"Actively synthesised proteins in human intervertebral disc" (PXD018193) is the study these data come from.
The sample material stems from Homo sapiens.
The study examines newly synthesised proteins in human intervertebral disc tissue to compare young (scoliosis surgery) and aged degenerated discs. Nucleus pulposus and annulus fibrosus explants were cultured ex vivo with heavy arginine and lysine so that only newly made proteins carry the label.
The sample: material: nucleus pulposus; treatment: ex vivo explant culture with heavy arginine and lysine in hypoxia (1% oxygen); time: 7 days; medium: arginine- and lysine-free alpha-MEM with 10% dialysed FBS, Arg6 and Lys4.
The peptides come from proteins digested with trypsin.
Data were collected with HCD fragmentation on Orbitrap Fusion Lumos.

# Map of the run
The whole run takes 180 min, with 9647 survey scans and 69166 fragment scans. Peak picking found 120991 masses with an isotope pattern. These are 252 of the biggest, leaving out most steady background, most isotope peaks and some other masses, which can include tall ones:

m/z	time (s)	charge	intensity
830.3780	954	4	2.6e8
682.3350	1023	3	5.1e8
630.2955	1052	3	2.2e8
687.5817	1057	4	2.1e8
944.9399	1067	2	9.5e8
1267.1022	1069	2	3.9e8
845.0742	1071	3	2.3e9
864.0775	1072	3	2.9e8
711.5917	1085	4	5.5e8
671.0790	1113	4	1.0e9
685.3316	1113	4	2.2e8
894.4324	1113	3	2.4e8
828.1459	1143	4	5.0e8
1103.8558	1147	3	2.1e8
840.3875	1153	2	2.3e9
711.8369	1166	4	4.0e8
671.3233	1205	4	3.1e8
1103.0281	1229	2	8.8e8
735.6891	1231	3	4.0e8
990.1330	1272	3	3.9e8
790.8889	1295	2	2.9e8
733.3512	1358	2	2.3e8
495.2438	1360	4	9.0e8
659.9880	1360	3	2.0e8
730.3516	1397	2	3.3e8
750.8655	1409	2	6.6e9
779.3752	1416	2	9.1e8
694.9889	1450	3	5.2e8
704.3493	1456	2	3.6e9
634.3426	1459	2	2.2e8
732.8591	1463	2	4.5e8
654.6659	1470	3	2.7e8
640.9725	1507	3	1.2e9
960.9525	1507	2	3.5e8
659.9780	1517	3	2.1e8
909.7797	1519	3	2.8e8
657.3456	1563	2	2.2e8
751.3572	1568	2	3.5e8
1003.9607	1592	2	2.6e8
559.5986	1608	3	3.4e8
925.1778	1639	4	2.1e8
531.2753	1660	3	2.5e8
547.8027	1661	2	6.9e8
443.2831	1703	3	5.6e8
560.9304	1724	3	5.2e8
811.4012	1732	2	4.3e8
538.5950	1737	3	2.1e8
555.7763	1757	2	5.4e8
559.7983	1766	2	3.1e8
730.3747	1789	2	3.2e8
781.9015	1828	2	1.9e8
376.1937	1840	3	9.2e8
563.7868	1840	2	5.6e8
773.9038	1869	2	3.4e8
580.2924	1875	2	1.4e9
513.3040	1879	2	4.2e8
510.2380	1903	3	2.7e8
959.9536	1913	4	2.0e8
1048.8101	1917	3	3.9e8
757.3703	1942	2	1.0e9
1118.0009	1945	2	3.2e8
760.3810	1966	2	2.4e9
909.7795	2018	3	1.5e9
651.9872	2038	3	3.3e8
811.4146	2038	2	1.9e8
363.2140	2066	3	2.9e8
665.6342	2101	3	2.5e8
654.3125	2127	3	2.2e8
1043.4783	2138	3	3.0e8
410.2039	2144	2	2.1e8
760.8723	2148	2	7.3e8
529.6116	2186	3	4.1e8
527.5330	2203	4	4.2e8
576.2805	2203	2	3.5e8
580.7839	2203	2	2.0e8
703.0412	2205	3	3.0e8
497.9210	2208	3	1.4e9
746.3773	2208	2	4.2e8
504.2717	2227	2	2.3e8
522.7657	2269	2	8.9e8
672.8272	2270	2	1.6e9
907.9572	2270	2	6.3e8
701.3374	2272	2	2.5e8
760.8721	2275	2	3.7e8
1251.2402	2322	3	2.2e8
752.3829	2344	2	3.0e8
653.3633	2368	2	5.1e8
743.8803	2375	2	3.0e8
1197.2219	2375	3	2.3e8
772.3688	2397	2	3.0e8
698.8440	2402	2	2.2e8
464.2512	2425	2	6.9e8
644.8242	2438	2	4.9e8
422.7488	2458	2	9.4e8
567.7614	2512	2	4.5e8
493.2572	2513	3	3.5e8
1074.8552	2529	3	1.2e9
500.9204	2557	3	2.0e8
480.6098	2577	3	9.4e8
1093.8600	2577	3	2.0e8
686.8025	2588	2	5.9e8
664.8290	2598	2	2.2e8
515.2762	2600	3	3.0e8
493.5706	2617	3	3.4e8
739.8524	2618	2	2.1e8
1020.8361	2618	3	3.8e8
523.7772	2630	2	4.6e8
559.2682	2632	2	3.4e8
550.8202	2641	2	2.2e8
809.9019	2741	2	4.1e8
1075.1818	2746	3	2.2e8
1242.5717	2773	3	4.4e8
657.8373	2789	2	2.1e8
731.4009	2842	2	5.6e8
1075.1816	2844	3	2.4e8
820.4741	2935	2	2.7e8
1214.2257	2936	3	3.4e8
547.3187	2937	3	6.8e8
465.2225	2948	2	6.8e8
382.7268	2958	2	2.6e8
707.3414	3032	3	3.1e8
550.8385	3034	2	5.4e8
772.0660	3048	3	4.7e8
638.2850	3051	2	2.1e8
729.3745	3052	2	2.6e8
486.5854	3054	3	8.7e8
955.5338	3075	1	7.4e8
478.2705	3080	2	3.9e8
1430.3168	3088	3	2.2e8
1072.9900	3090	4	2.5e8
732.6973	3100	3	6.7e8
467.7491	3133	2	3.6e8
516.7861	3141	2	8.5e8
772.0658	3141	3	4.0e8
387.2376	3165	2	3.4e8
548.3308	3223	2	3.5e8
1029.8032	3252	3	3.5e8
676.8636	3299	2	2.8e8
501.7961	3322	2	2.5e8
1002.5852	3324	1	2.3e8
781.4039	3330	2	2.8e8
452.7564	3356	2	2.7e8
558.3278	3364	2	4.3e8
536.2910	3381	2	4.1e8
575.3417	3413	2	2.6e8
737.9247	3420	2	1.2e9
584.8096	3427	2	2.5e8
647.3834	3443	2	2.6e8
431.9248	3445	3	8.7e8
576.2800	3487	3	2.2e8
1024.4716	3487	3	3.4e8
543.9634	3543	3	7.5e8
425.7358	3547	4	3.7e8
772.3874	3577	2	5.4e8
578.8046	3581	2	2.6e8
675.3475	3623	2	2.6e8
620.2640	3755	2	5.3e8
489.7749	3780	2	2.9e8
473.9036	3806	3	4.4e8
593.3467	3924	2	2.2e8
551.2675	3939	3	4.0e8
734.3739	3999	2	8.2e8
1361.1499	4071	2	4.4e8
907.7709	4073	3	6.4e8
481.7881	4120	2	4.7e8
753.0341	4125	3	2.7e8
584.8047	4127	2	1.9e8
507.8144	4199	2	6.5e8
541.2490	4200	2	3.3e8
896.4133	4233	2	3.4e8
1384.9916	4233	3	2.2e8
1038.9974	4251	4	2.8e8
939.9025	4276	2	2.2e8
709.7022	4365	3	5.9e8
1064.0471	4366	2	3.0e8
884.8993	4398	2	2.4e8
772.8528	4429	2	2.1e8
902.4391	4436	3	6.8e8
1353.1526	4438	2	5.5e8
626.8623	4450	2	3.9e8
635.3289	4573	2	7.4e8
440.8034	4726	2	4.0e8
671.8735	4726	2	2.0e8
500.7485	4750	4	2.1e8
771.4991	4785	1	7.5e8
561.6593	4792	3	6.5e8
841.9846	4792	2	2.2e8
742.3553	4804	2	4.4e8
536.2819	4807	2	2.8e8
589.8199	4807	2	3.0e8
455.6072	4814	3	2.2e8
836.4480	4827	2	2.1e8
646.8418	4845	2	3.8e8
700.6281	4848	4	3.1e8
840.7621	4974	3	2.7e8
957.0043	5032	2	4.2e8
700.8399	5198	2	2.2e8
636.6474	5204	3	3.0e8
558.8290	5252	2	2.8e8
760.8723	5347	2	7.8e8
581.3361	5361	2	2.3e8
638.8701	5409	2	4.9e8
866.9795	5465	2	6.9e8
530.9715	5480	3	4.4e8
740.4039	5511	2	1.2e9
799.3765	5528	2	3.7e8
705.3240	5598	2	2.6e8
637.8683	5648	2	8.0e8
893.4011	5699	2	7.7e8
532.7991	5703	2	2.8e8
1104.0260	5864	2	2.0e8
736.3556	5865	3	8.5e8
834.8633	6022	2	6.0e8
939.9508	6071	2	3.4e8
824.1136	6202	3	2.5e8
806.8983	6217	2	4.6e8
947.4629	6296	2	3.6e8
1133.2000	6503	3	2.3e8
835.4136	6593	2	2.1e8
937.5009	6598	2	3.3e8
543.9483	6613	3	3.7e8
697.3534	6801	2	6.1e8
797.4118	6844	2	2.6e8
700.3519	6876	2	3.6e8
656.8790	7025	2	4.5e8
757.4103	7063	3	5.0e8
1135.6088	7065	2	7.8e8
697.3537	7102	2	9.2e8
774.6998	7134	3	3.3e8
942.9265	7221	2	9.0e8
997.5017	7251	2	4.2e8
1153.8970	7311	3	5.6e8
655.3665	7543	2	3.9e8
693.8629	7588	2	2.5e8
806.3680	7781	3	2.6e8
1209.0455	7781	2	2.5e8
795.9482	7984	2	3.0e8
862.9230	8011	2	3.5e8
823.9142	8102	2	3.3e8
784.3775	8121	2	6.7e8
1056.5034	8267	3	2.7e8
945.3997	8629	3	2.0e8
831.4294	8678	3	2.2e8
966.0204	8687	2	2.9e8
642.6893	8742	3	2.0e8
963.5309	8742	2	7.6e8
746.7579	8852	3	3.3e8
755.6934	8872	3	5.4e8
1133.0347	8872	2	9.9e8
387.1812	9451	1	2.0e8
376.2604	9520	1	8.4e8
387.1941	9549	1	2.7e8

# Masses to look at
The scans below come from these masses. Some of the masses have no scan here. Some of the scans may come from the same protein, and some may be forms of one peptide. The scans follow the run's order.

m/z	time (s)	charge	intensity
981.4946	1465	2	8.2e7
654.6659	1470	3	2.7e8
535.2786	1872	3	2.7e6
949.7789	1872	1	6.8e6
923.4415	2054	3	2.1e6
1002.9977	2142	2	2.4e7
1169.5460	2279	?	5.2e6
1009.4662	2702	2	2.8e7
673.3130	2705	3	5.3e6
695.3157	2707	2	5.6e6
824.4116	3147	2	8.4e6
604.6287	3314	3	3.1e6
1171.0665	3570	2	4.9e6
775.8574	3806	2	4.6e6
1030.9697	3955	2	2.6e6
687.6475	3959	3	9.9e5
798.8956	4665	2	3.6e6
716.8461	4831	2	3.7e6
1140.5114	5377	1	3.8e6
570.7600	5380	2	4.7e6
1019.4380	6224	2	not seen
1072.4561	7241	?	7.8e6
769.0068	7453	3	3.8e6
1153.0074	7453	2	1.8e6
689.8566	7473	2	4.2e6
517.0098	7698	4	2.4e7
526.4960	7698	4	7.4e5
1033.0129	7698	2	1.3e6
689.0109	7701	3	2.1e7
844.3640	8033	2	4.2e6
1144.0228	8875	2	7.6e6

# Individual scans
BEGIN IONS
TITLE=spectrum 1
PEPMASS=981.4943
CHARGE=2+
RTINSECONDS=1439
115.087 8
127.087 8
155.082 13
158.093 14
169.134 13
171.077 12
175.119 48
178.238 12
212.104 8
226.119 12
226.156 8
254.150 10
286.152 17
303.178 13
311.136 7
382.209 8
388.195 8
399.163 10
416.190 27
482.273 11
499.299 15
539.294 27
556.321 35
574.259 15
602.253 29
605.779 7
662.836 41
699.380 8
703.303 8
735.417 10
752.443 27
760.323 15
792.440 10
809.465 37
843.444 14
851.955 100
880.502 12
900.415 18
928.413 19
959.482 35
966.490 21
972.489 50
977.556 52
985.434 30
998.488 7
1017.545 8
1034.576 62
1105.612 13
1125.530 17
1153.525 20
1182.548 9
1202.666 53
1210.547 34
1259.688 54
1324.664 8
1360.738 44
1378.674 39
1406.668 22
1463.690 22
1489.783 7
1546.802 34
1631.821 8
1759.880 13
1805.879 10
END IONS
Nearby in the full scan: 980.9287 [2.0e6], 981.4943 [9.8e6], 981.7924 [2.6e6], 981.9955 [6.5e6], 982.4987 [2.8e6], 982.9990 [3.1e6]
Proposed peptide: SGDRGETGPAGPAGPVGPVGAR
How sure: confident, 99%
Matched peaks: int. GP-CO 127.087 | int. GP 155.082 | y1-NH3 158.093 | y1 175.119 | int. GPA 226.119 | int. GPV 254.150 | y3-NH3 286.152 | y3 303.178 | a4 388.195 | b4-NH3 399.163 | b4 416.190 | y5-NH3 482.273 | y5 499.299 | y6-NH3 539.294 | y6 556.321 | a6 574.259 | b6 602.253 | b14++ 605.779 | b7 703.303 | y8-NH3 735.417 | y8 752.443 | b8 760.323 | y9-NH3 792.440 | y9 809.465 | y19-NH3++ 843.444 | y19++ 851.955 | y10 880.502 | a10 900.415 | b10 928.413 | prec-H2O++ 972.489 | y11 977.556 | b11 985.434 | y12-NH3 1017.545 | y12 1034.576 | y13 1105.612 | a13 1125.530 | b13 1153.525 | a14 1182.548 | y14 1202.666 | b14 1210.547 | y15 1259.688 | y16 1360.738 | a16 1378.674 | b16 1406.668 | b17 1463.690 | y17 1489.783 | y18 1546.802

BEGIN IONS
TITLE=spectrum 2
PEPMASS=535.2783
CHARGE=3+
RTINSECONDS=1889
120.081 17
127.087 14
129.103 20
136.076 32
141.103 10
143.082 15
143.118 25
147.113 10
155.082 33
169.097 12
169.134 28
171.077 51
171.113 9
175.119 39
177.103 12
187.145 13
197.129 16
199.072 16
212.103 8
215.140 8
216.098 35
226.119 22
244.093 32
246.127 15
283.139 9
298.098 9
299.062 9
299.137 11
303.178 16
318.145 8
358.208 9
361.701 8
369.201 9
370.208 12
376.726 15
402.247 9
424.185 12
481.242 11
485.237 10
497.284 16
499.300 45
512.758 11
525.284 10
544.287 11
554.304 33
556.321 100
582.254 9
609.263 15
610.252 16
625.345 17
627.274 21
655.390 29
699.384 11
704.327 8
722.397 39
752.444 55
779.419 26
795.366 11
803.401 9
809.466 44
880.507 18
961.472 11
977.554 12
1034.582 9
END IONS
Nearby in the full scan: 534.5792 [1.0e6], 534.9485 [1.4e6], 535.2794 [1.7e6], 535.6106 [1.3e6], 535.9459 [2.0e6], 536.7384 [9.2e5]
Relative to scan 1, the neutral mass is about 358.16 Da lighter. Shared peaks include scan 1's y3, y5, y6, y8, y9, y10, y11 and y12. Moved by the same mass: scan 1's b6 to 244.093 (b2 here), b11 to 627.274 (b7 here), b13 to 795.366 (b9 here).
Proposed peptide: (cam)-GETGPAGPAGPVGPVGAR
How sure: possible, 60%
Also possible: GE(cam)TGPAGPAGPVGPVGAR (unlikely, 10%); other (unlikely, 30%)
The fragments leave the site open.
Matched peaks, assuming the first: int. GP-CO 127.087 | int. PA-CO 141.103 | int. GP 155.082 | int. PA 169.097 | int. PV-CO 169.134 | y1 175.119 | int. PV 197.129 | a2 216.098 | int. GPA 226.119 | b2 244.093 | int. GPAG 283.139 | y3 303.178 | y8++ 376.726 | y4 402.247 | y5 499.300 | y6 556.321 | b7-H2O 609.263 | b7 627.274 | y7 655.390 | y8 752.444 | b9 795.366 | y9 809.466 | y10 880.507 | y11 977.554 | y12 1034.582

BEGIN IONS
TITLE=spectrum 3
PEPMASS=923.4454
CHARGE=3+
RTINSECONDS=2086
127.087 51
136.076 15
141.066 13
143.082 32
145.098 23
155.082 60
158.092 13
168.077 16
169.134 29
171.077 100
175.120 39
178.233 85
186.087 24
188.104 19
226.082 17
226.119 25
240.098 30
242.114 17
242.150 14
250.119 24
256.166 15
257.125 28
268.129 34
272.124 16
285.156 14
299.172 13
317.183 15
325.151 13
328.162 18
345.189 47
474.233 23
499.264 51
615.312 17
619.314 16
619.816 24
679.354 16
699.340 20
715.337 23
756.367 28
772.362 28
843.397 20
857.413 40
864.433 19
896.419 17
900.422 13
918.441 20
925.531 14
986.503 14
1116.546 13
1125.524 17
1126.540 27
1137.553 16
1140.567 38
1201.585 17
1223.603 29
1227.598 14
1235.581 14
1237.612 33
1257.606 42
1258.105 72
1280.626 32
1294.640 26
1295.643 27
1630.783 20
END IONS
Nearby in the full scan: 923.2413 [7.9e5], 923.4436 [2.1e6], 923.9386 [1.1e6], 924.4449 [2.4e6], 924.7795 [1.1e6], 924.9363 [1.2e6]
Proposed peptide: unassigned

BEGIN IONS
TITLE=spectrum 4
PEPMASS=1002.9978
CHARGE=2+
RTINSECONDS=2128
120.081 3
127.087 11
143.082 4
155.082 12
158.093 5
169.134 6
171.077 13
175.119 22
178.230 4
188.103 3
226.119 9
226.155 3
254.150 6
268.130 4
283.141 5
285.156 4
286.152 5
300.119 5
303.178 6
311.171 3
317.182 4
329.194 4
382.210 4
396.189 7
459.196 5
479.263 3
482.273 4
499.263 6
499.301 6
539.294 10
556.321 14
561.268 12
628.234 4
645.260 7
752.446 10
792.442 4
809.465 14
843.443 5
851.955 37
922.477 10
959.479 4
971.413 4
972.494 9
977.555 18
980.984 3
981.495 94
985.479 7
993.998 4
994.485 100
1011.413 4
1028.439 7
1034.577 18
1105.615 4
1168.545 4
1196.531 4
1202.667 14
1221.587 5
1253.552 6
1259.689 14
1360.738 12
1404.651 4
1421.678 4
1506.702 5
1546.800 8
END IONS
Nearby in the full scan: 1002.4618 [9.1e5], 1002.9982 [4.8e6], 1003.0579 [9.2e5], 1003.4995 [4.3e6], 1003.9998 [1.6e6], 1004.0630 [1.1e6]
Compared with scan 1, this peptide measures about 43.01 Da heavier. Shared peaks include scan 1's y11, y12, y13, y14, y15, y16, y18 and y19++. Moved by the same mass: scan 1's b4 to 459.196, b6 to 645.260, b10 to 971.413, b11 to 1028.439, b13 to 1196.531.
Proposed peptide: (carb)-SGDRGETGPAGPAGPVGPVGAR
How sure: likely, 75%
Also possible: other (unlikely, 25%)
Matched peaks: int. GP-CO 127.087 | int. GP 155.082 | y1-NH3 158.093 | y1 175.119 | int. GPA 226.119 | int. GPV 254.150 | int. GPAG 283.141 | y3-NH3 286.152 | y3 303.178 | int. GPVG 311.171 | b4 459.196 | int. PAGPVG 479.263 | y5-NH3 482.273 | y5 499.301 | y6-NH3 539.294 | y6 556.321 | b6-NH3 628.234 | b6 645.260 | y8 752.446 | y9-NH3 792.442 | y9 809.465 | y19-NH3++ 843.443 | y19++ 851.955 | b10 971.413 | y11 977.555 | prec-H2O++ 993.998 | prec-NH3++ 994.485 | b11-NH3 1011.413 | b11 1028.439 | y12 1034.577 | y13 1105.615 | a13 1168.545 | b13 1196.531 | y14 1202.667 | b14 1253.552 | y15 1259.689 | y16 1360.738 | b17 1506.702 | y18 1546.800

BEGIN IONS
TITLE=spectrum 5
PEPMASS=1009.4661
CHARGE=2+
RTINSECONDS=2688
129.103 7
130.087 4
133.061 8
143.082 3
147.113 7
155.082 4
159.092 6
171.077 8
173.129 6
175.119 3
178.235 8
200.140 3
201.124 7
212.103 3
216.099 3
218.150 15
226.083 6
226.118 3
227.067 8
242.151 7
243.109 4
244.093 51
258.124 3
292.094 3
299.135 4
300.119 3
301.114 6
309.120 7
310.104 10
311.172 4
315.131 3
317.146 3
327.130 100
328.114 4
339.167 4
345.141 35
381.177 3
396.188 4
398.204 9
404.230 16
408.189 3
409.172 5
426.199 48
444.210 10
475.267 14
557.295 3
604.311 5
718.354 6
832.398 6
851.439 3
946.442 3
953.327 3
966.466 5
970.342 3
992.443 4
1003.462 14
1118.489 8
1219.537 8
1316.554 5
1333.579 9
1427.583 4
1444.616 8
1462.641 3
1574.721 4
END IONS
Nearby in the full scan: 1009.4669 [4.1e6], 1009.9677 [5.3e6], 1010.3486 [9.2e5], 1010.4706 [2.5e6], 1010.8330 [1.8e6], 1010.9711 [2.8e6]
Proposed peptide: DQTVIQNTDGNNNEAWAK
How sure: confident, 99%
Matched peaks: y1-H2O 129.103 | y1-NH3 130.087 | y1 147.113 | imm W 159.092 | y2-H2O 200.140 | y2-NH3 201.124 | a2 216.099 | y2 218.150 | b2-H2O 226.083 | b2-NH3 227.067 | int. IQ 242.151 | int. QN 243.109 | b2 244.093 | int. AW 258.124 | int. NEA 315.131 | a3 317.146 | b3-H2O 327.130 | b3-NH3 328.114 | b3 345.141 | y3 404.230 | b4-H2O 426.199 | b4 444.210 | y4 475.267 | b5 557.295 | y5 604.311 | y6 718.354 | y7 832.398 | y8 946.442 | y9 1003.462 | y10 1118.489 | y11 1219.537 | y12-NH3 1316.554 | y12 1333.579 | y13-NH3 1444.616 | y14 1574.721

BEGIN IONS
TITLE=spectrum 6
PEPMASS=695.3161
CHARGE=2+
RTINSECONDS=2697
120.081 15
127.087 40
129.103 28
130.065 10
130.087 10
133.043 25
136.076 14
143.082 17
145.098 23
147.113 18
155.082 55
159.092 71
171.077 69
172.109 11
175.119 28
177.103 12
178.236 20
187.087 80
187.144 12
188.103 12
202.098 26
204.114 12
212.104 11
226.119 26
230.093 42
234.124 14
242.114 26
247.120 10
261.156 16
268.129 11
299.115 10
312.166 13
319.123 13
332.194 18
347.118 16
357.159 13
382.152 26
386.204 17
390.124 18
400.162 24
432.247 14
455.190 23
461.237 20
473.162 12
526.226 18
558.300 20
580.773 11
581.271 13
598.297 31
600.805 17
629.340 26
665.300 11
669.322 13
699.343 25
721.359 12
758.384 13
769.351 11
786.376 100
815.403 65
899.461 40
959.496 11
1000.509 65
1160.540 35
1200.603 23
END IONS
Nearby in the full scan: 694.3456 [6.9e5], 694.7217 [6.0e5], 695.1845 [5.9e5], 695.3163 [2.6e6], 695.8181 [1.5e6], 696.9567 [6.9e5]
Proposed peptide: (carb)-WC(cam)TISTHEANK
How sure: probable, 90%
Matched peaks: y1-H2O 129.103 | y1-NH3 130.087 | imm C(cam) 133.043 | y1 147.113 | imm W 159.092 | a1 202.098 | b1 230.093 | y2 261.156 | y3 332.194 | b2 390.124 | int. STHE 455.190 | y4 461.237 | b3-H2O 473.162 | y10++ 580.773 | y5-NH3 581.271 | y5 598.297 | y6 699.343 | y7-NH3 769.351 | y7 786.376 | y8 899.461 | y9 1000.509 | y10 1160.540

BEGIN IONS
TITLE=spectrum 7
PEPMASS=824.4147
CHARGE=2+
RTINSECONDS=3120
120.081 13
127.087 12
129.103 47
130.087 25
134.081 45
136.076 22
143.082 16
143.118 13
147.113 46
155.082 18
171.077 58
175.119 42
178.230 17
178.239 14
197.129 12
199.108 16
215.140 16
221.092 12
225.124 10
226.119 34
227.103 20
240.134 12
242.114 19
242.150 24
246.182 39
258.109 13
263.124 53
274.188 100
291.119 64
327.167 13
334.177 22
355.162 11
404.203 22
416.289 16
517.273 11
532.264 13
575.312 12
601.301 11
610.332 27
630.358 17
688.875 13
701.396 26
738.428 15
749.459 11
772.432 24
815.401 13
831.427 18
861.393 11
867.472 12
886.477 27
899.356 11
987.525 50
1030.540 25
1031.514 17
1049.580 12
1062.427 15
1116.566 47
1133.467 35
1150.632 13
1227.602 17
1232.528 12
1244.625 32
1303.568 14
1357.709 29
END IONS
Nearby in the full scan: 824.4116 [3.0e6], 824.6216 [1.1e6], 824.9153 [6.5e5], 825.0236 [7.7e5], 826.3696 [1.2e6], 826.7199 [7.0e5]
Proposed peptide: (carb)-DNPQTHYYAVAVVK
How sure: likely, 70%
Also possible: other (unlikely, 30%)
Matched peaks: y1-H2O 129.103 | y1-NH3 130.087 | imm Y 136.076 | y1 147.113 | int. AVA 242.150 | y2 246.182 | int. PQT 327.167 | int. YAV 334.177 | y4 416.289 | y7 749.459 | prec-H2O++ 815.401 | b7 899.356 | y9 1049.580 | b8 1062.427 | b9 1133.467 | y10 1150.632 | b10 1232.528 | b11 1303.568 | y12-H2O 1357.709

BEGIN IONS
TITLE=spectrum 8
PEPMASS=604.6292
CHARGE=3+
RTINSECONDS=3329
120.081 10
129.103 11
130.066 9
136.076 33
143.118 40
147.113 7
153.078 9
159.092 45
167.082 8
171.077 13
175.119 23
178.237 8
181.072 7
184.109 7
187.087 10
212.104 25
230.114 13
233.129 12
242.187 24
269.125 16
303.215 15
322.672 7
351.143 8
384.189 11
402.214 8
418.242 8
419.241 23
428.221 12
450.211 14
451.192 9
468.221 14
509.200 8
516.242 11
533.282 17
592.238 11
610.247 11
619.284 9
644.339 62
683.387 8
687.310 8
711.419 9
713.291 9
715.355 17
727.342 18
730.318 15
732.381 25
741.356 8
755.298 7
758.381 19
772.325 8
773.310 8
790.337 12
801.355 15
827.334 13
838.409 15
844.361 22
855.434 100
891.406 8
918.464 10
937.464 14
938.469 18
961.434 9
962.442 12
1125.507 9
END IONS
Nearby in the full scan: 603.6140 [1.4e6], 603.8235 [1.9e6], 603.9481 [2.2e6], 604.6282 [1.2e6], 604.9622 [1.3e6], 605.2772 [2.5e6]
Proposed peptide: (carb)-HSTVFDNLPNPEDRK
How sure: probable, 85%
Also possible: other (unlikely, 15%)
Matched peaks: imm F 120.081 | y1-H2O 129.103 | y1 147.113 | a1 153.078 | b1 181.072 | y2 303.215 | y5++ 322.672 | b3-H2O 351.143 | y3 418.242 | y7++ 428.221 | b4-H2O 450.211 | b4 468.221 | y5 644.339 | b6 730.318 | y6-NH3 741.356 | y6 758.381 | b7-NH3 827.334 | y7-NH3 838.409 | b7 844.361 | y7 855.434

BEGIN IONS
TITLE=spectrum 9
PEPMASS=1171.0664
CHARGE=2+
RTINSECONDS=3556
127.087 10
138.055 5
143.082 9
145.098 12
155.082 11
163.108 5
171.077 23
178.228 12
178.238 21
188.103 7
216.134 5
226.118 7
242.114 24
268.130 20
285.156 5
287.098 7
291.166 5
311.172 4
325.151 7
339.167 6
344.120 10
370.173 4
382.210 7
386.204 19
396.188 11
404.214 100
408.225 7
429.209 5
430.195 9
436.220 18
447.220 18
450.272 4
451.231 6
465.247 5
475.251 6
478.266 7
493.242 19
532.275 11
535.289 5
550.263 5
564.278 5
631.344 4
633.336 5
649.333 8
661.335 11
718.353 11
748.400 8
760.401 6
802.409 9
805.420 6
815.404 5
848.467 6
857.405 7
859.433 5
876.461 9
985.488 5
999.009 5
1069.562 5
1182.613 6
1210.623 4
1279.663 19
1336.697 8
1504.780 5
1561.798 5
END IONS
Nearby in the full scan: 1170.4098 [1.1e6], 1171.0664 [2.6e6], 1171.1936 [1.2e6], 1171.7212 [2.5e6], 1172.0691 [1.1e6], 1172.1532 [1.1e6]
Proposed peptide: GPSGPQGPGGPPGPKGNSGEPGAP(ox)GSK
How sure: unlikely, 35%
Also possible: other (likely, 65%)
Matched peaks: a2 127.087 | b2 155.082 | y2-H2O 216.134 | int. PGA 226.118 | b3 242.114 | y3 291.166 | int. PSGP 339.167 | int. SGPQ 370.173 | y4-H2O 386.204 | b5 396.188 | y4 404.214 | y5 475.251 | y6 532.275

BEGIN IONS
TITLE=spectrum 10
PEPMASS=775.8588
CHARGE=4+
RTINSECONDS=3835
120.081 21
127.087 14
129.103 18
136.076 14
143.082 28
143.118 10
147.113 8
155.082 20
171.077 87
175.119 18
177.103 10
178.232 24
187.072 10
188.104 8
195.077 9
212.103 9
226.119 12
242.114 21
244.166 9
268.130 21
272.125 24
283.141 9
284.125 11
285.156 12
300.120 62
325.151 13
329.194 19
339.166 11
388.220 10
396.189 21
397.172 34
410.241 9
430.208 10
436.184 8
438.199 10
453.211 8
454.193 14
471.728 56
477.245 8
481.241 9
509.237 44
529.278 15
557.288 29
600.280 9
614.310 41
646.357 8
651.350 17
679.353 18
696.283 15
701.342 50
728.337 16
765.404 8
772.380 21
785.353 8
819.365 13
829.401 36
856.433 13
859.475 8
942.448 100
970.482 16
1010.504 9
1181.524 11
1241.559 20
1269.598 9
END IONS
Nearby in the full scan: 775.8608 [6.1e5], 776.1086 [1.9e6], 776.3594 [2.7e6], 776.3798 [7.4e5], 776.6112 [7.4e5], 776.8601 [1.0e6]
Proposed peptide: GLP(ox)GPP(ox)GAP(ox)GPQGFQGPP(ox)GEP(ox)GEP(ox)GASGPMGPR
How sure: unlikely, 35%
Also possible: other (likely, 65%)
Matched peaks: imm F 120.081 | a2 143.118 | y1 175.119 | int. P(ox)GA 242.114 | int. P(ox)GP 268.130 | int. GPQ 283.141 | int. P(ox)GE 300.120 | int. GPP(ox)G 325.151 | y3 329.194 | int. PP(ox)GA 339.166 | int. P(ox)GPQ 396.189 | int. PP(ox)GE 397.172 | int. PQGF 430.208 | int. P(ox)GPP(ox)G 438.199 | int. P(ox)GPQG 453.211 | y10++ 471.728 | int. P(ox)GPP(ox)GA 509.237 | y5 557.288 | int. P(ox)GPQGF 600.280 | y6 614.310 | y7 701.342 | y8 772.380 | y17++ 819.365 | y9 829.401 | y10 942.448 | y13 1241.559

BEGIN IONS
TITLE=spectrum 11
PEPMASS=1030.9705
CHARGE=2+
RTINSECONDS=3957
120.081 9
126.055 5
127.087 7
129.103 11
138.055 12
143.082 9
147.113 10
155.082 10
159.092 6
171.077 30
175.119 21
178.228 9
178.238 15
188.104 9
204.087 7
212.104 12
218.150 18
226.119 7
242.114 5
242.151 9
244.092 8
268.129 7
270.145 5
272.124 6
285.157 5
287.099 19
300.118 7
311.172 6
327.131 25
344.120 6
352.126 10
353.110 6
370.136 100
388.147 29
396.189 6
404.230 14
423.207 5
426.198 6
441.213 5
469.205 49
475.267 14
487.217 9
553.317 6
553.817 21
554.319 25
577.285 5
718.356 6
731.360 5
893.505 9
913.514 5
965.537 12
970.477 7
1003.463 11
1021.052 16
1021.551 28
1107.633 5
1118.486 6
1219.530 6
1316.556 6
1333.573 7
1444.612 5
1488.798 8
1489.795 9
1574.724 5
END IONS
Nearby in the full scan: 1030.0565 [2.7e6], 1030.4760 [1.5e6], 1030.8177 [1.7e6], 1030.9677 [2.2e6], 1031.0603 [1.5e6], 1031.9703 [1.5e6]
Relative to scan 5, the neutral mass is about 43.01 Da heavier. Shared peaks include that scan's y3, y4, y6, y9, y10, y11, y12 and y14. Shifted by that mass: scan 5's b2 to 287.099, b3 to 388.147, b4 to 487.217.
Proposed peptide: (carb)-DQTVIQNTDGNNNEAWAK
How sure: probable, 85%
Also possible: other (unlikely, 15%)
Matched peaks: y1-H2O 129.103 | y1 147.113 | imm W 159.092 | y2 218.150 | int. IQ 242.151 | int. NE 244.092 | b2 287.099 | b3-H2O 370.136 | b3 388.147 | y3 404.230 | b4-H2O 469.205 | y4 475.267 | b4 487.217 | y6 718.356 | y9 1003.463 | y10 1118.486 | y11 1219.530 | y12-NH3 1316.556 | y12 1333.573 | y13-NH3 1444.612 | y14 1574.724

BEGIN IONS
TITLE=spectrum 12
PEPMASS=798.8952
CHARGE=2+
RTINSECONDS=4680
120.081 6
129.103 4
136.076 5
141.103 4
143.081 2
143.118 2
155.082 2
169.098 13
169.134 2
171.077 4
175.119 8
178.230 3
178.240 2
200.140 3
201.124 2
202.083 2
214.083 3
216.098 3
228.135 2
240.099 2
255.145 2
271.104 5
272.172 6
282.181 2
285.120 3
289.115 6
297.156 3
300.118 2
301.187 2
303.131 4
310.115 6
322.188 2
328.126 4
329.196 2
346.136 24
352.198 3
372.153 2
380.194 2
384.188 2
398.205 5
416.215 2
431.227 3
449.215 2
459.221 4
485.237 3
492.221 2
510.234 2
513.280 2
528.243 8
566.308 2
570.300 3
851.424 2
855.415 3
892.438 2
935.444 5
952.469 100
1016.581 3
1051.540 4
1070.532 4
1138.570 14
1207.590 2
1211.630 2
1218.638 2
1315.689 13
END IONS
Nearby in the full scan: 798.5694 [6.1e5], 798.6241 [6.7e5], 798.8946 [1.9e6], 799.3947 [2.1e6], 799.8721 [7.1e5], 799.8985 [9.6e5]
Proposed peptide: (carb)-STGGISVPGPMGPSGPR
How sure: probable, 90%
Matched peaks: int. PG 155.082 | y1 175.119 | int. IS 201.124 | b2-H2O 214.083 | int. TGG 216.098 | int. GGI 228.135 | y2-NH3 255.145 | b3-H2O 271.104 | y2 272.172 | b3 289.115 | b4-H2O 328.126 | y3 329.196 | b4 346.136 | a5 431.227 | b5 459.221 | y5 513.280 | b6-H2O 528.243 | y6 570.300 | y9 855.415 | y10-NH3 935.444 | y10 952.469 | y11 1051.540 | y12 1138.570

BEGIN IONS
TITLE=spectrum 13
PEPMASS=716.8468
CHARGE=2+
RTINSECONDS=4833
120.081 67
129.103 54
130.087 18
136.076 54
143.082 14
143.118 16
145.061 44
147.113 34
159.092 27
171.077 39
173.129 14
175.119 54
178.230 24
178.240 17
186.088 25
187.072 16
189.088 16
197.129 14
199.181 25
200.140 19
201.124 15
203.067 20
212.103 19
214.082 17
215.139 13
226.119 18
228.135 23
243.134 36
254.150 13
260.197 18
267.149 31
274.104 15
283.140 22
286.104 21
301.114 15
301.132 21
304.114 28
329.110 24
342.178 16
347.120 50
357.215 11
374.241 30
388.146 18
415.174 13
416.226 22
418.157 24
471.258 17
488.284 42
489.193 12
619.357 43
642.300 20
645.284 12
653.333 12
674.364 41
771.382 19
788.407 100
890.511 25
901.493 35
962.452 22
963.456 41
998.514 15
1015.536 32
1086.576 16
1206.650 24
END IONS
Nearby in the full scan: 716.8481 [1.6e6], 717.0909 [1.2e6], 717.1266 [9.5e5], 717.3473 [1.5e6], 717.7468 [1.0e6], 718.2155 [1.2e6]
Proposed peptide: (carb)-TSDANINWNNLK
How sure: probable, 85%
Also possible: other (unlikely, 15%)
Matched peaks: y1-H2O 129.103 | y1-NH3 130.087 | b1 145.061 | y1 147.113 | imm W 159.092 | b2-H2O 214.082 | y2 260.197 | int. SDA 274.104 | int. DAN 301.114 | b3-H2O 329.110 | int. NIN 342.178 | b3 347.120 | y3-NH3 357.215 | y3 374.241 | int. SDAN 388.146 | int. NWN 415.174 | b4 418.157 | y4-NH3 471.258 | y4 488.284 | b6 645.284 | y5 674.364 | y6-NH3 771.382 | y6 788.407 | y7 901.493 | y8-NH3 998.514 | y8 1015.536 | y9 1086.576

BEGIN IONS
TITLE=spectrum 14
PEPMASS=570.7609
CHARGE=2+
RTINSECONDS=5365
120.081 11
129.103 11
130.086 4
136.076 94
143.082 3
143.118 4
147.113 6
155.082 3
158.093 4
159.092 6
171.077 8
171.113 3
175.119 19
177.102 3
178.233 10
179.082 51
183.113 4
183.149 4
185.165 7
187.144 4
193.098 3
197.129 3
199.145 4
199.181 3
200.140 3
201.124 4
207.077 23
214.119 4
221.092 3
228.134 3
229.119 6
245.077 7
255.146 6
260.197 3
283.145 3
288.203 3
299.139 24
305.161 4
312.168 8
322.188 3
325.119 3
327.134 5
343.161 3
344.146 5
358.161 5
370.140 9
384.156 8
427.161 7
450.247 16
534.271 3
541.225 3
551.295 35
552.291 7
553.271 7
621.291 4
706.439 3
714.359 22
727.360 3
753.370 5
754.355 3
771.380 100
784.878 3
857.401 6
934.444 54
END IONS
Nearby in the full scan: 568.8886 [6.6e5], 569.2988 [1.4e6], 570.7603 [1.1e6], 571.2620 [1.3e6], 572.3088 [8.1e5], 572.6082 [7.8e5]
Proposed peptide: (carb)-YYGYTGAFR
How sure: probable, 85%
Also possible: other (unlikely, 15%)
Matched peaks: imm F 120.081 | imm Y 136.076 | y1-NH3 158.093 | y1 175.119 | a1 179.082 | int. YG-CO 193.098 | b1 207.077 | int. YG 221.092 | y2-NH3 305.161 | y2 322.188 | b2 370.140 | int. YGY 384.156 | b3 427.161 | y4 450.247 | y5-NH3 534.271 | y5 551.295 | y6 714.359 | y7-H2O 753.370 | y7-NH3 754.355 | y7 771.380 | y8 934.444

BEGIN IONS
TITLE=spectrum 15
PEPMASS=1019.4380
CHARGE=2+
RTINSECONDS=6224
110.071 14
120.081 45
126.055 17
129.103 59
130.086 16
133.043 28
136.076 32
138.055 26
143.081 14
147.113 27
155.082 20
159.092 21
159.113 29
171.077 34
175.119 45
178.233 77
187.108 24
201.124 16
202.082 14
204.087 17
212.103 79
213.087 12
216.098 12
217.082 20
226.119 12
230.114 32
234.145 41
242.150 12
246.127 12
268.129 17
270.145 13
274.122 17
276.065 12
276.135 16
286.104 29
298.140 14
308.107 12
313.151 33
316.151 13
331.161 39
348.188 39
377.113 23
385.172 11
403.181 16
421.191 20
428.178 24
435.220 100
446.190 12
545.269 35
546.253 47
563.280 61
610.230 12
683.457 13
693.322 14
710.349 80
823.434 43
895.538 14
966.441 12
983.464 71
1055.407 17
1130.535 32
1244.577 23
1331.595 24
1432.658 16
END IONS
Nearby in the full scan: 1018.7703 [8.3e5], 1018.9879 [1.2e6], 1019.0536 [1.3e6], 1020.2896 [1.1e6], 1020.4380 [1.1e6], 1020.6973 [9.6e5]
Proposed peptide: (carb)-SVTDC(cam)TSNFC(cam)LFQSNSK
How sure: probable, 90%
Matched peaks: imm F 120.081 | y1-H2O 129.103 | y1-NH3 130.086 | imm C(cam) 133.043 | y1 147.113 | int. VT 201.124 | int. SN 202.082 | b2-H2O 212.103 | int. QS 216.098 | int. TD 217.082 | b2 230.114 | y2 234.145 | int. C(cam)L-CO 246.127 | int. C(cam)L 274.122 | int. DC(cam) 276.065 | int. FQ 276.135 | int. VTD-H2O 298.140 | int. FC(cam) 308.107 | b3-H2O 313.151 | int. VTD 316.151 | b3 331.161 | y3 348.188 | int. TDC(cam) 377.113 | int. FC(cam)L 421.191 | b4-H2O 428.178 | y4 435.220 | b4 446.190 | y5-H2O 545.269 | y5-NH3 546.253 | y5 563.280 | y6-NH3 693.322 | y6 710.349 | y7 823.434 | y8-NH3 966.441 | y8 983.464 | b9 1055.407 | y9 1130.535 | y10 1244.577 | y11 1331.595 | y12 1432.658

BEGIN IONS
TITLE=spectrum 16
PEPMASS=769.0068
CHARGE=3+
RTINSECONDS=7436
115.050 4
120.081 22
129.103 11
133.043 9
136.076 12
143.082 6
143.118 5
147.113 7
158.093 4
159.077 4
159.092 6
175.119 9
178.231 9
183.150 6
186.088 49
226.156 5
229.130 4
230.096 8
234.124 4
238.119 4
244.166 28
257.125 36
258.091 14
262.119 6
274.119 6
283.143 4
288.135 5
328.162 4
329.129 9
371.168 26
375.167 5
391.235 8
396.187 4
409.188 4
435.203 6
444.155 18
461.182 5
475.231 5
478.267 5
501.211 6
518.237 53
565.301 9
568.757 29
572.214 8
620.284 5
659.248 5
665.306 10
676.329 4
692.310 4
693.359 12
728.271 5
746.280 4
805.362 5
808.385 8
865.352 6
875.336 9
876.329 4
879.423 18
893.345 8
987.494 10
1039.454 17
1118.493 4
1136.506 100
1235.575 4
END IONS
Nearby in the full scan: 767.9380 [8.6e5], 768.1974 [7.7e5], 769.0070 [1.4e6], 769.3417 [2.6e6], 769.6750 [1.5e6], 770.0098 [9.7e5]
Proposed peptide: (carb)-AAANFFSASC(cam)VPC(cam)ADQSSFPK
How sure: probable, 90%
Matched peaks: b1 115.050 | imm F 120.081 | y1-H2O 129.103 | imm C(cam) 133.043 | int. AA 143.082 | y1 147.113 | a2 158.093 | int. SA 159.077 | b2 186.088 | y2-H2O 226.156 | a3 229.130 | int. PC(cam)-CO 230.096 | int. NF-CO 234.124 | y2 244.166 | b3 257.125 | int. PC(cam) 258.091 | int. NF 262.119 | int. PC(cam)A 329.129 | b4 371.168 | y3 391.235 | y7-NH3++ 396.187 | int. NFF 409.188 | int. PC(cam)AD 444.155 | y4 478.267 | b5-NH3 501.211 | b5 518.237 | y5 565.301 | y10++ 568.757 | int. PC(cam)ADQ 572.214 | int. PC(cam)ADQS 659.248 | b6 665.306 | y6-NH3 676.329 | y6 693.359 | b8-H2O 805.362 | y7 808.385 | y8 879.423 | y9 1039.454 | y10-H2O 1118.493 | y10 1136.506 | y11 1235.575

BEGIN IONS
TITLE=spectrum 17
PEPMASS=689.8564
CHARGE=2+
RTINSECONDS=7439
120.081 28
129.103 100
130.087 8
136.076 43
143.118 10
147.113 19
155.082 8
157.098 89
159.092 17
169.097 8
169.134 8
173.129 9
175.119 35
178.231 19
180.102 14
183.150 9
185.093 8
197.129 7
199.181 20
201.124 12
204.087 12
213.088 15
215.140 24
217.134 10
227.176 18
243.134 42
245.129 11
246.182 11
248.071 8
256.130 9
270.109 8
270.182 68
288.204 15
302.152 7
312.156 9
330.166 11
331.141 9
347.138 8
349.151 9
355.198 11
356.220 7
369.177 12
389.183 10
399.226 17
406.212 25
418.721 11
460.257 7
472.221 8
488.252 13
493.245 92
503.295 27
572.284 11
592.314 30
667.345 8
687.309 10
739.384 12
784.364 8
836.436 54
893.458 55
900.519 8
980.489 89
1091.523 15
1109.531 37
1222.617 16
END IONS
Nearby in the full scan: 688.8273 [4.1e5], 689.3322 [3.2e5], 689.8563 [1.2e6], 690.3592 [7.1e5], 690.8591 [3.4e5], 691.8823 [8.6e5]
Proposed peptide: (carb)-ILESGPFVSC(cam)VK
How sure: probable, 85%
Also possible: other (unlikely, 15%)
Matched peaks: imm F 120.081 | a1 129.103 | y1-NH3 130.087 | y1 147.113 | int. GP 155.082 | b1 157.098 | int. LE-CO 215.140 | int. PF-CO 217.134 | int. LE 243.134 | int. PF 245.129 | y2 246.182 | int. SC(cam) 248.071 | b2 270.182 | int. GPF 302.152 | int. LES-H2O 312.156 | int. LES 330.166 | int. VSC(cam) 347.138 | y3-NH3 389.183 | b3 399.226 | y3 406.212 | y7++ 418.721 | y4 493.245 | y5 592.314 | y6 739.384 | y7 836.436 | y8 893.458 | y9 980.489 | y10-H2O 1091.523 | y10 1109.531 | y11 1222.617

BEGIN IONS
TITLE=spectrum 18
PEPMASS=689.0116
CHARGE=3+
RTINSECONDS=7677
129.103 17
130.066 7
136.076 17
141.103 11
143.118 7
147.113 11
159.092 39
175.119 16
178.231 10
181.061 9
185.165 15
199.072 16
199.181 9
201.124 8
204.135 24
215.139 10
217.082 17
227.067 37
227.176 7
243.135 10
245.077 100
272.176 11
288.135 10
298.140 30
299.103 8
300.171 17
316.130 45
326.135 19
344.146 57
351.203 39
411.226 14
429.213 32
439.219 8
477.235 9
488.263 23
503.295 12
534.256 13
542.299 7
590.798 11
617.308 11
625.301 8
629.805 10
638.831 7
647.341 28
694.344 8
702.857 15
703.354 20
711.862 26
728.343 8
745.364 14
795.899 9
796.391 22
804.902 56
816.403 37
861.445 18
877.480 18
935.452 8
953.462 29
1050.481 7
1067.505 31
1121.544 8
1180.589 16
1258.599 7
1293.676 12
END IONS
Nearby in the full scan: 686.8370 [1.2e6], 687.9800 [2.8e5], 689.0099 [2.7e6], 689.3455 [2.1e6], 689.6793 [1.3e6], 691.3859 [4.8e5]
Proposed peptide: EDVIWELLNHAQEHFGK
How sure: confident, 99%
Matched peaks: y1-H2O 129.103 | y1 147.113 | imm W 159.092 | int. LL-CO 199.181 | y2 204.135 | int. EL-CO 215.139 | a2 217.082 | b2-H2O 227.067 | int. LL 227.176 | int. EL 243.135 | b2 245.077 | int. IW-CO 272.176 | int. WE-CO 288.135 | int. IW 300.171 | int. WE 316.130 | b3-H2O 326.135 | b3 344.146 | y3 351.203 | int. IWE 429.213 | b4-H2O 439.219 | y8++ 477.235 | y4 488.263 | y9++ 534.256 | int. IWEL 542.299 | y10++ 590.798 | y5 617.308 | b5-H2O 625.301 | y11-NH3++ 638.831 | y11++ 647.341 | y12-H2O++ 702.857 | y12-NH3++ 703.354 | y12++ 711.862 | y6-NH3 728.343 | y6 745.364 | y13-H2O++ 795.899 | y13-NH3++ 796.391 | y13++ 804.902 | y7 816.403 | y14++ 861.445 | y8-H2O 935.452 | y8 953.462 | y9-NH3 1050.481 | y9 1067.505 | y10 1180.589 | y11 1293.676

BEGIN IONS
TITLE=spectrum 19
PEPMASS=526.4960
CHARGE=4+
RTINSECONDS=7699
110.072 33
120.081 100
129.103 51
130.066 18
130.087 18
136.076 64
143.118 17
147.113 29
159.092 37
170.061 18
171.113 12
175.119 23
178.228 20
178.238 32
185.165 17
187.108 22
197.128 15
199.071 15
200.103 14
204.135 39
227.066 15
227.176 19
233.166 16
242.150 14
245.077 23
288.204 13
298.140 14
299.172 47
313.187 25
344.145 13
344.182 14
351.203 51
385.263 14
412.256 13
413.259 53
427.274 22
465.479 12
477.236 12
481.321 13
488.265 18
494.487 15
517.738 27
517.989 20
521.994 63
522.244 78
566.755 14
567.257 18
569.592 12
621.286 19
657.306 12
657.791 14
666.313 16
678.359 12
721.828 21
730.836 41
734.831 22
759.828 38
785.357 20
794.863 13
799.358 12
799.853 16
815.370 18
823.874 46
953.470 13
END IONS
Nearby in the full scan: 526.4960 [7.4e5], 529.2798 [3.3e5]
Against scan 18, the neutral mass is about 37.94 Da heavier. Shared peaks include scan 18's b2, b3, y1, y2, y3, y4, y8 and y8++. Moved by the same mass, divided by the ion's charge: scan 18's y12++ to 730.836, y13++ to 823.874.
Proposed peptide: EDVIWELLNHAQEHFGK plus a calcium ion in place of two protons (+37.947 Da), site not determined
How sure: probable, 90%
Matched peaks: imm H 110.072 | imm F 120.081 | y1-H2O 129.103 | y1-NH3 130.087 | y1 147.113 | imm W 159.092 | y2-NH3 187.108 | int. AQ 200.103 | y2 204.135 | b2-H2O 227.066 | int. LL 227.176 | b2 245.077 | b3 344.145 | y3 351.203 | y15++++ 465.479 | y8++ 477.236 | y4 488.265 | prec-H2O++++ 521.994 | prec-NH3++++ 522.244 | y12-H2O++ 721.828 | y12++ 730.836 | b12-H2O++ 734.831 | b13-NH3++ 799.853 | y13++ 823.874 | y8 953.470

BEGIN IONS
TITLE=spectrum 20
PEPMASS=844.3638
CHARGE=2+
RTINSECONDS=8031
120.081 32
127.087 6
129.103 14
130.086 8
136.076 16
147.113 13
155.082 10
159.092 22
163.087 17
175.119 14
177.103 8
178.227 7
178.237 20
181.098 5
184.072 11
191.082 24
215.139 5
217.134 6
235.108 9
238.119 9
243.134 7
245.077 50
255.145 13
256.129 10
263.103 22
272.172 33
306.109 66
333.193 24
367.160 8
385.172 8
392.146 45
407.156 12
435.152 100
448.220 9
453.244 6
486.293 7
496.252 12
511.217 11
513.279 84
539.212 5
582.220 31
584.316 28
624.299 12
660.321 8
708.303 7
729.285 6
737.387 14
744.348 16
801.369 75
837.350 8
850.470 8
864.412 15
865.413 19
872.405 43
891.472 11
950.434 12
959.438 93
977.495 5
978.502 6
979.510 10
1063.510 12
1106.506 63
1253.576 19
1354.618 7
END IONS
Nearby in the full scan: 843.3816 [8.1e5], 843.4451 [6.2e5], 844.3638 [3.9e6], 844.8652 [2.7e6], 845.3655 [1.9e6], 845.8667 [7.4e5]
Proposed peptide: (carb)-FDEFFSAGC(cam)APGSPR
How sure: probable, 90%
Matched peaks: imm F 120.081 | int. PG-CO 127.087 | int. PG 155.082 | a1 163.087 | y1 175.119 | b1 191.082 | int. FS 235.108 | int. DE 245.077 | y2-NH3 255.145 | y2 272.172 | b2 306.109 | int. DEF 392.146 | a3 407.156 | b3 435.152 | y5-NH3 496.252 | int. EFFS 511.217 | y5 513.279 | int. DEFF 539.212 | b4 582.220 | y6 584.316 | b5 729.285 | y7 744.348 | y8 801.369 | y9 872.405 | y10 959.438 | y11 1106.506 | y12 1253.576

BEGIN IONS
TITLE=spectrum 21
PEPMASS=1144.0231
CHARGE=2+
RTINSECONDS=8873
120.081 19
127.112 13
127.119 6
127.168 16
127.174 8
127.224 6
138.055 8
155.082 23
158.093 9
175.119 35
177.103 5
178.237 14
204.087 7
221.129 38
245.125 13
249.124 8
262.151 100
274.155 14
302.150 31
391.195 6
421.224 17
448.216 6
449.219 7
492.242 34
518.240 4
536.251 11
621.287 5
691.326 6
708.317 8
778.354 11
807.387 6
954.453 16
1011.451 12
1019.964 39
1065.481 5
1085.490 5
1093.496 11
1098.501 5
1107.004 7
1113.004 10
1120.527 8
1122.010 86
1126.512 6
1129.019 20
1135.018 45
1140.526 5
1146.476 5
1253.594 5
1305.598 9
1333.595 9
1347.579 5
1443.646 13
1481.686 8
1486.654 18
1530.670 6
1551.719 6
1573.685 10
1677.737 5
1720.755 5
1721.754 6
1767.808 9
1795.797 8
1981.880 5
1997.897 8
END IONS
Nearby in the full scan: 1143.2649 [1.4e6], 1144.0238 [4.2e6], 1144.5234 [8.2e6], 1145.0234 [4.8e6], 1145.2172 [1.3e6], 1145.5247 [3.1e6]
Proposed peptide: unidentified

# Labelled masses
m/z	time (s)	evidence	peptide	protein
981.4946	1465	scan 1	SGDRGETGPAGPAGPVGPVGAR	COL1A1
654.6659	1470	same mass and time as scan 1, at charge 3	SGDRGETGPAGPAGPVGPVGAR	COL1A1
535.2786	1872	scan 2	(cam)-GETGPAGPAGPVGPVGAR (uncertain)	COL1A1, if the peptide is right
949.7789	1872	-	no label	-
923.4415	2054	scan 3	no label	-
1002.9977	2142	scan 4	(carb)-SGDRGETGPAGPAGPVGPVGAR (uncertain)	COL1A1, if the peptide is right
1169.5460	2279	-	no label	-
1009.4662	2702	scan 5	DQTVIQNTDGNNNEAWAK	TF of Bos taurus, a contaminant
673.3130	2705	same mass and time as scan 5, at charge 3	DQTVIQNTDGNNNEAWAK	TF of Bos taurus, a contaminant
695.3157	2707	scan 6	(carb)-WC(cam)TISTHEANK	TF of Bos taurus, a contaminant
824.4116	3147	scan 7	(carb)-DNPQTHYYAVAVVK (uncertain)	TF of Bos taurus, a contaminant, if the peptide is right
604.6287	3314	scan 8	(carb)-HSTVFDNLPNPEDRK	TF of Bos taurus, a contaminant
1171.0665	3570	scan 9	GPSGPQGPGGPPGPKGNSGEPGAP(ox)GSK (only a guess)	COL1A1, if the peptide is right
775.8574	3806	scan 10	GLP(ox)GPP(ox)GAP(ox)GPQGFQGPP(ox)GEP(ox)GEP(ox)GASGPMGPR (only a guess)	COL1A1, if the peptide is right
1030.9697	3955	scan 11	(carb)-DQTVIQNTDGNNNEAWAK	TF of Bos taurus, a contaminant
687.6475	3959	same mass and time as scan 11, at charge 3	(carb)-DQTVIQNTDGNNNEAWAK	TF of Bos taurus, a contaminant
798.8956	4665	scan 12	(carb)-STGGISVPGPMGPSGPR	COL1A1
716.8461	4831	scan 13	(carb)-TSDANINWNNLK	TF of Bos taurus, a contaminant
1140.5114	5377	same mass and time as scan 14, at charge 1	(carb)-YYGYTGAFR	TF of Bos taurus (or a close relative), a contaminant
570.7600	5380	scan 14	(carb)-YYGYTGAFR	TF of Bos taurus (or a close relative), a contaminant
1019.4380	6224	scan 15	(carb)-SVTDC(cam)TSNFC(cam)LFQSNSK	TF of Bos taurus, a contaminant
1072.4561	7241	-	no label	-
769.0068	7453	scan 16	(carb)-AAANFFSASC(cam)VPC(cam)ADQSSFPK	TF of Bos taurus, a contaminant
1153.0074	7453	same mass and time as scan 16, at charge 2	(carb)-AAANFFSASC(cam)VPC(cam)ADQSSFPK	TF of Bos taurus, a contaminant
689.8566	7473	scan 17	(carb)-ILESGPFVSC(cam)VK	TF of Bos taurus, a contaminant
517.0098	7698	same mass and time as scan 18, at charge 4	EDVIWELLNHAQEHFGK	TF of Bos taurus, a contaminant
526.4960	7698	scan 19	EDVIWELLNHAQEHFGK and a calcium ion in place of two protons (+37.947 Da), position not fixed by the fragments	TF of Bos taurus, a contaminant
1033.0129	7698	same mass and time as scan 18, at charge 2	EDVIWELLNHAQEHFGK	TF of Bos taurus, a contaminant
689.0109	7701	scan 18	EDVIWELLNHAQEHFGK	TF of Bos taurus, a contaminant
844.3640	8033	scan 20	(carb)-FDEFFSAGC(cam)APGSPR	TF of Bos taurus, a contaminant
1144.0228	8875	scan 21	no label	-

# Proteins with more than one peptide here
- Scans 1 and 12: 2 peptides of Collagen alpha-1(I) chain (COL1A1, P02452). These scans cover residues 171-187 and 1063-1084 of its 1464 residues. Scans 2, 4, 9 and 10 may belong here too.
- Scans 5, 6, 8, 11, 13, 14, 15, 16, 17, 18, 19 and 20: 10 peptides of Serotransferrin (TF, Q29443, Bos taurus), a common contaminant. These scans cover residues 27-37, 48-59, 167-187, 230-244, 283-299, 457-468, 499-513, 540-548, 561-578 and 637-653 of its 704 residues. 1 of the peptides could also come from a close relative. Scan 7 may belong here too.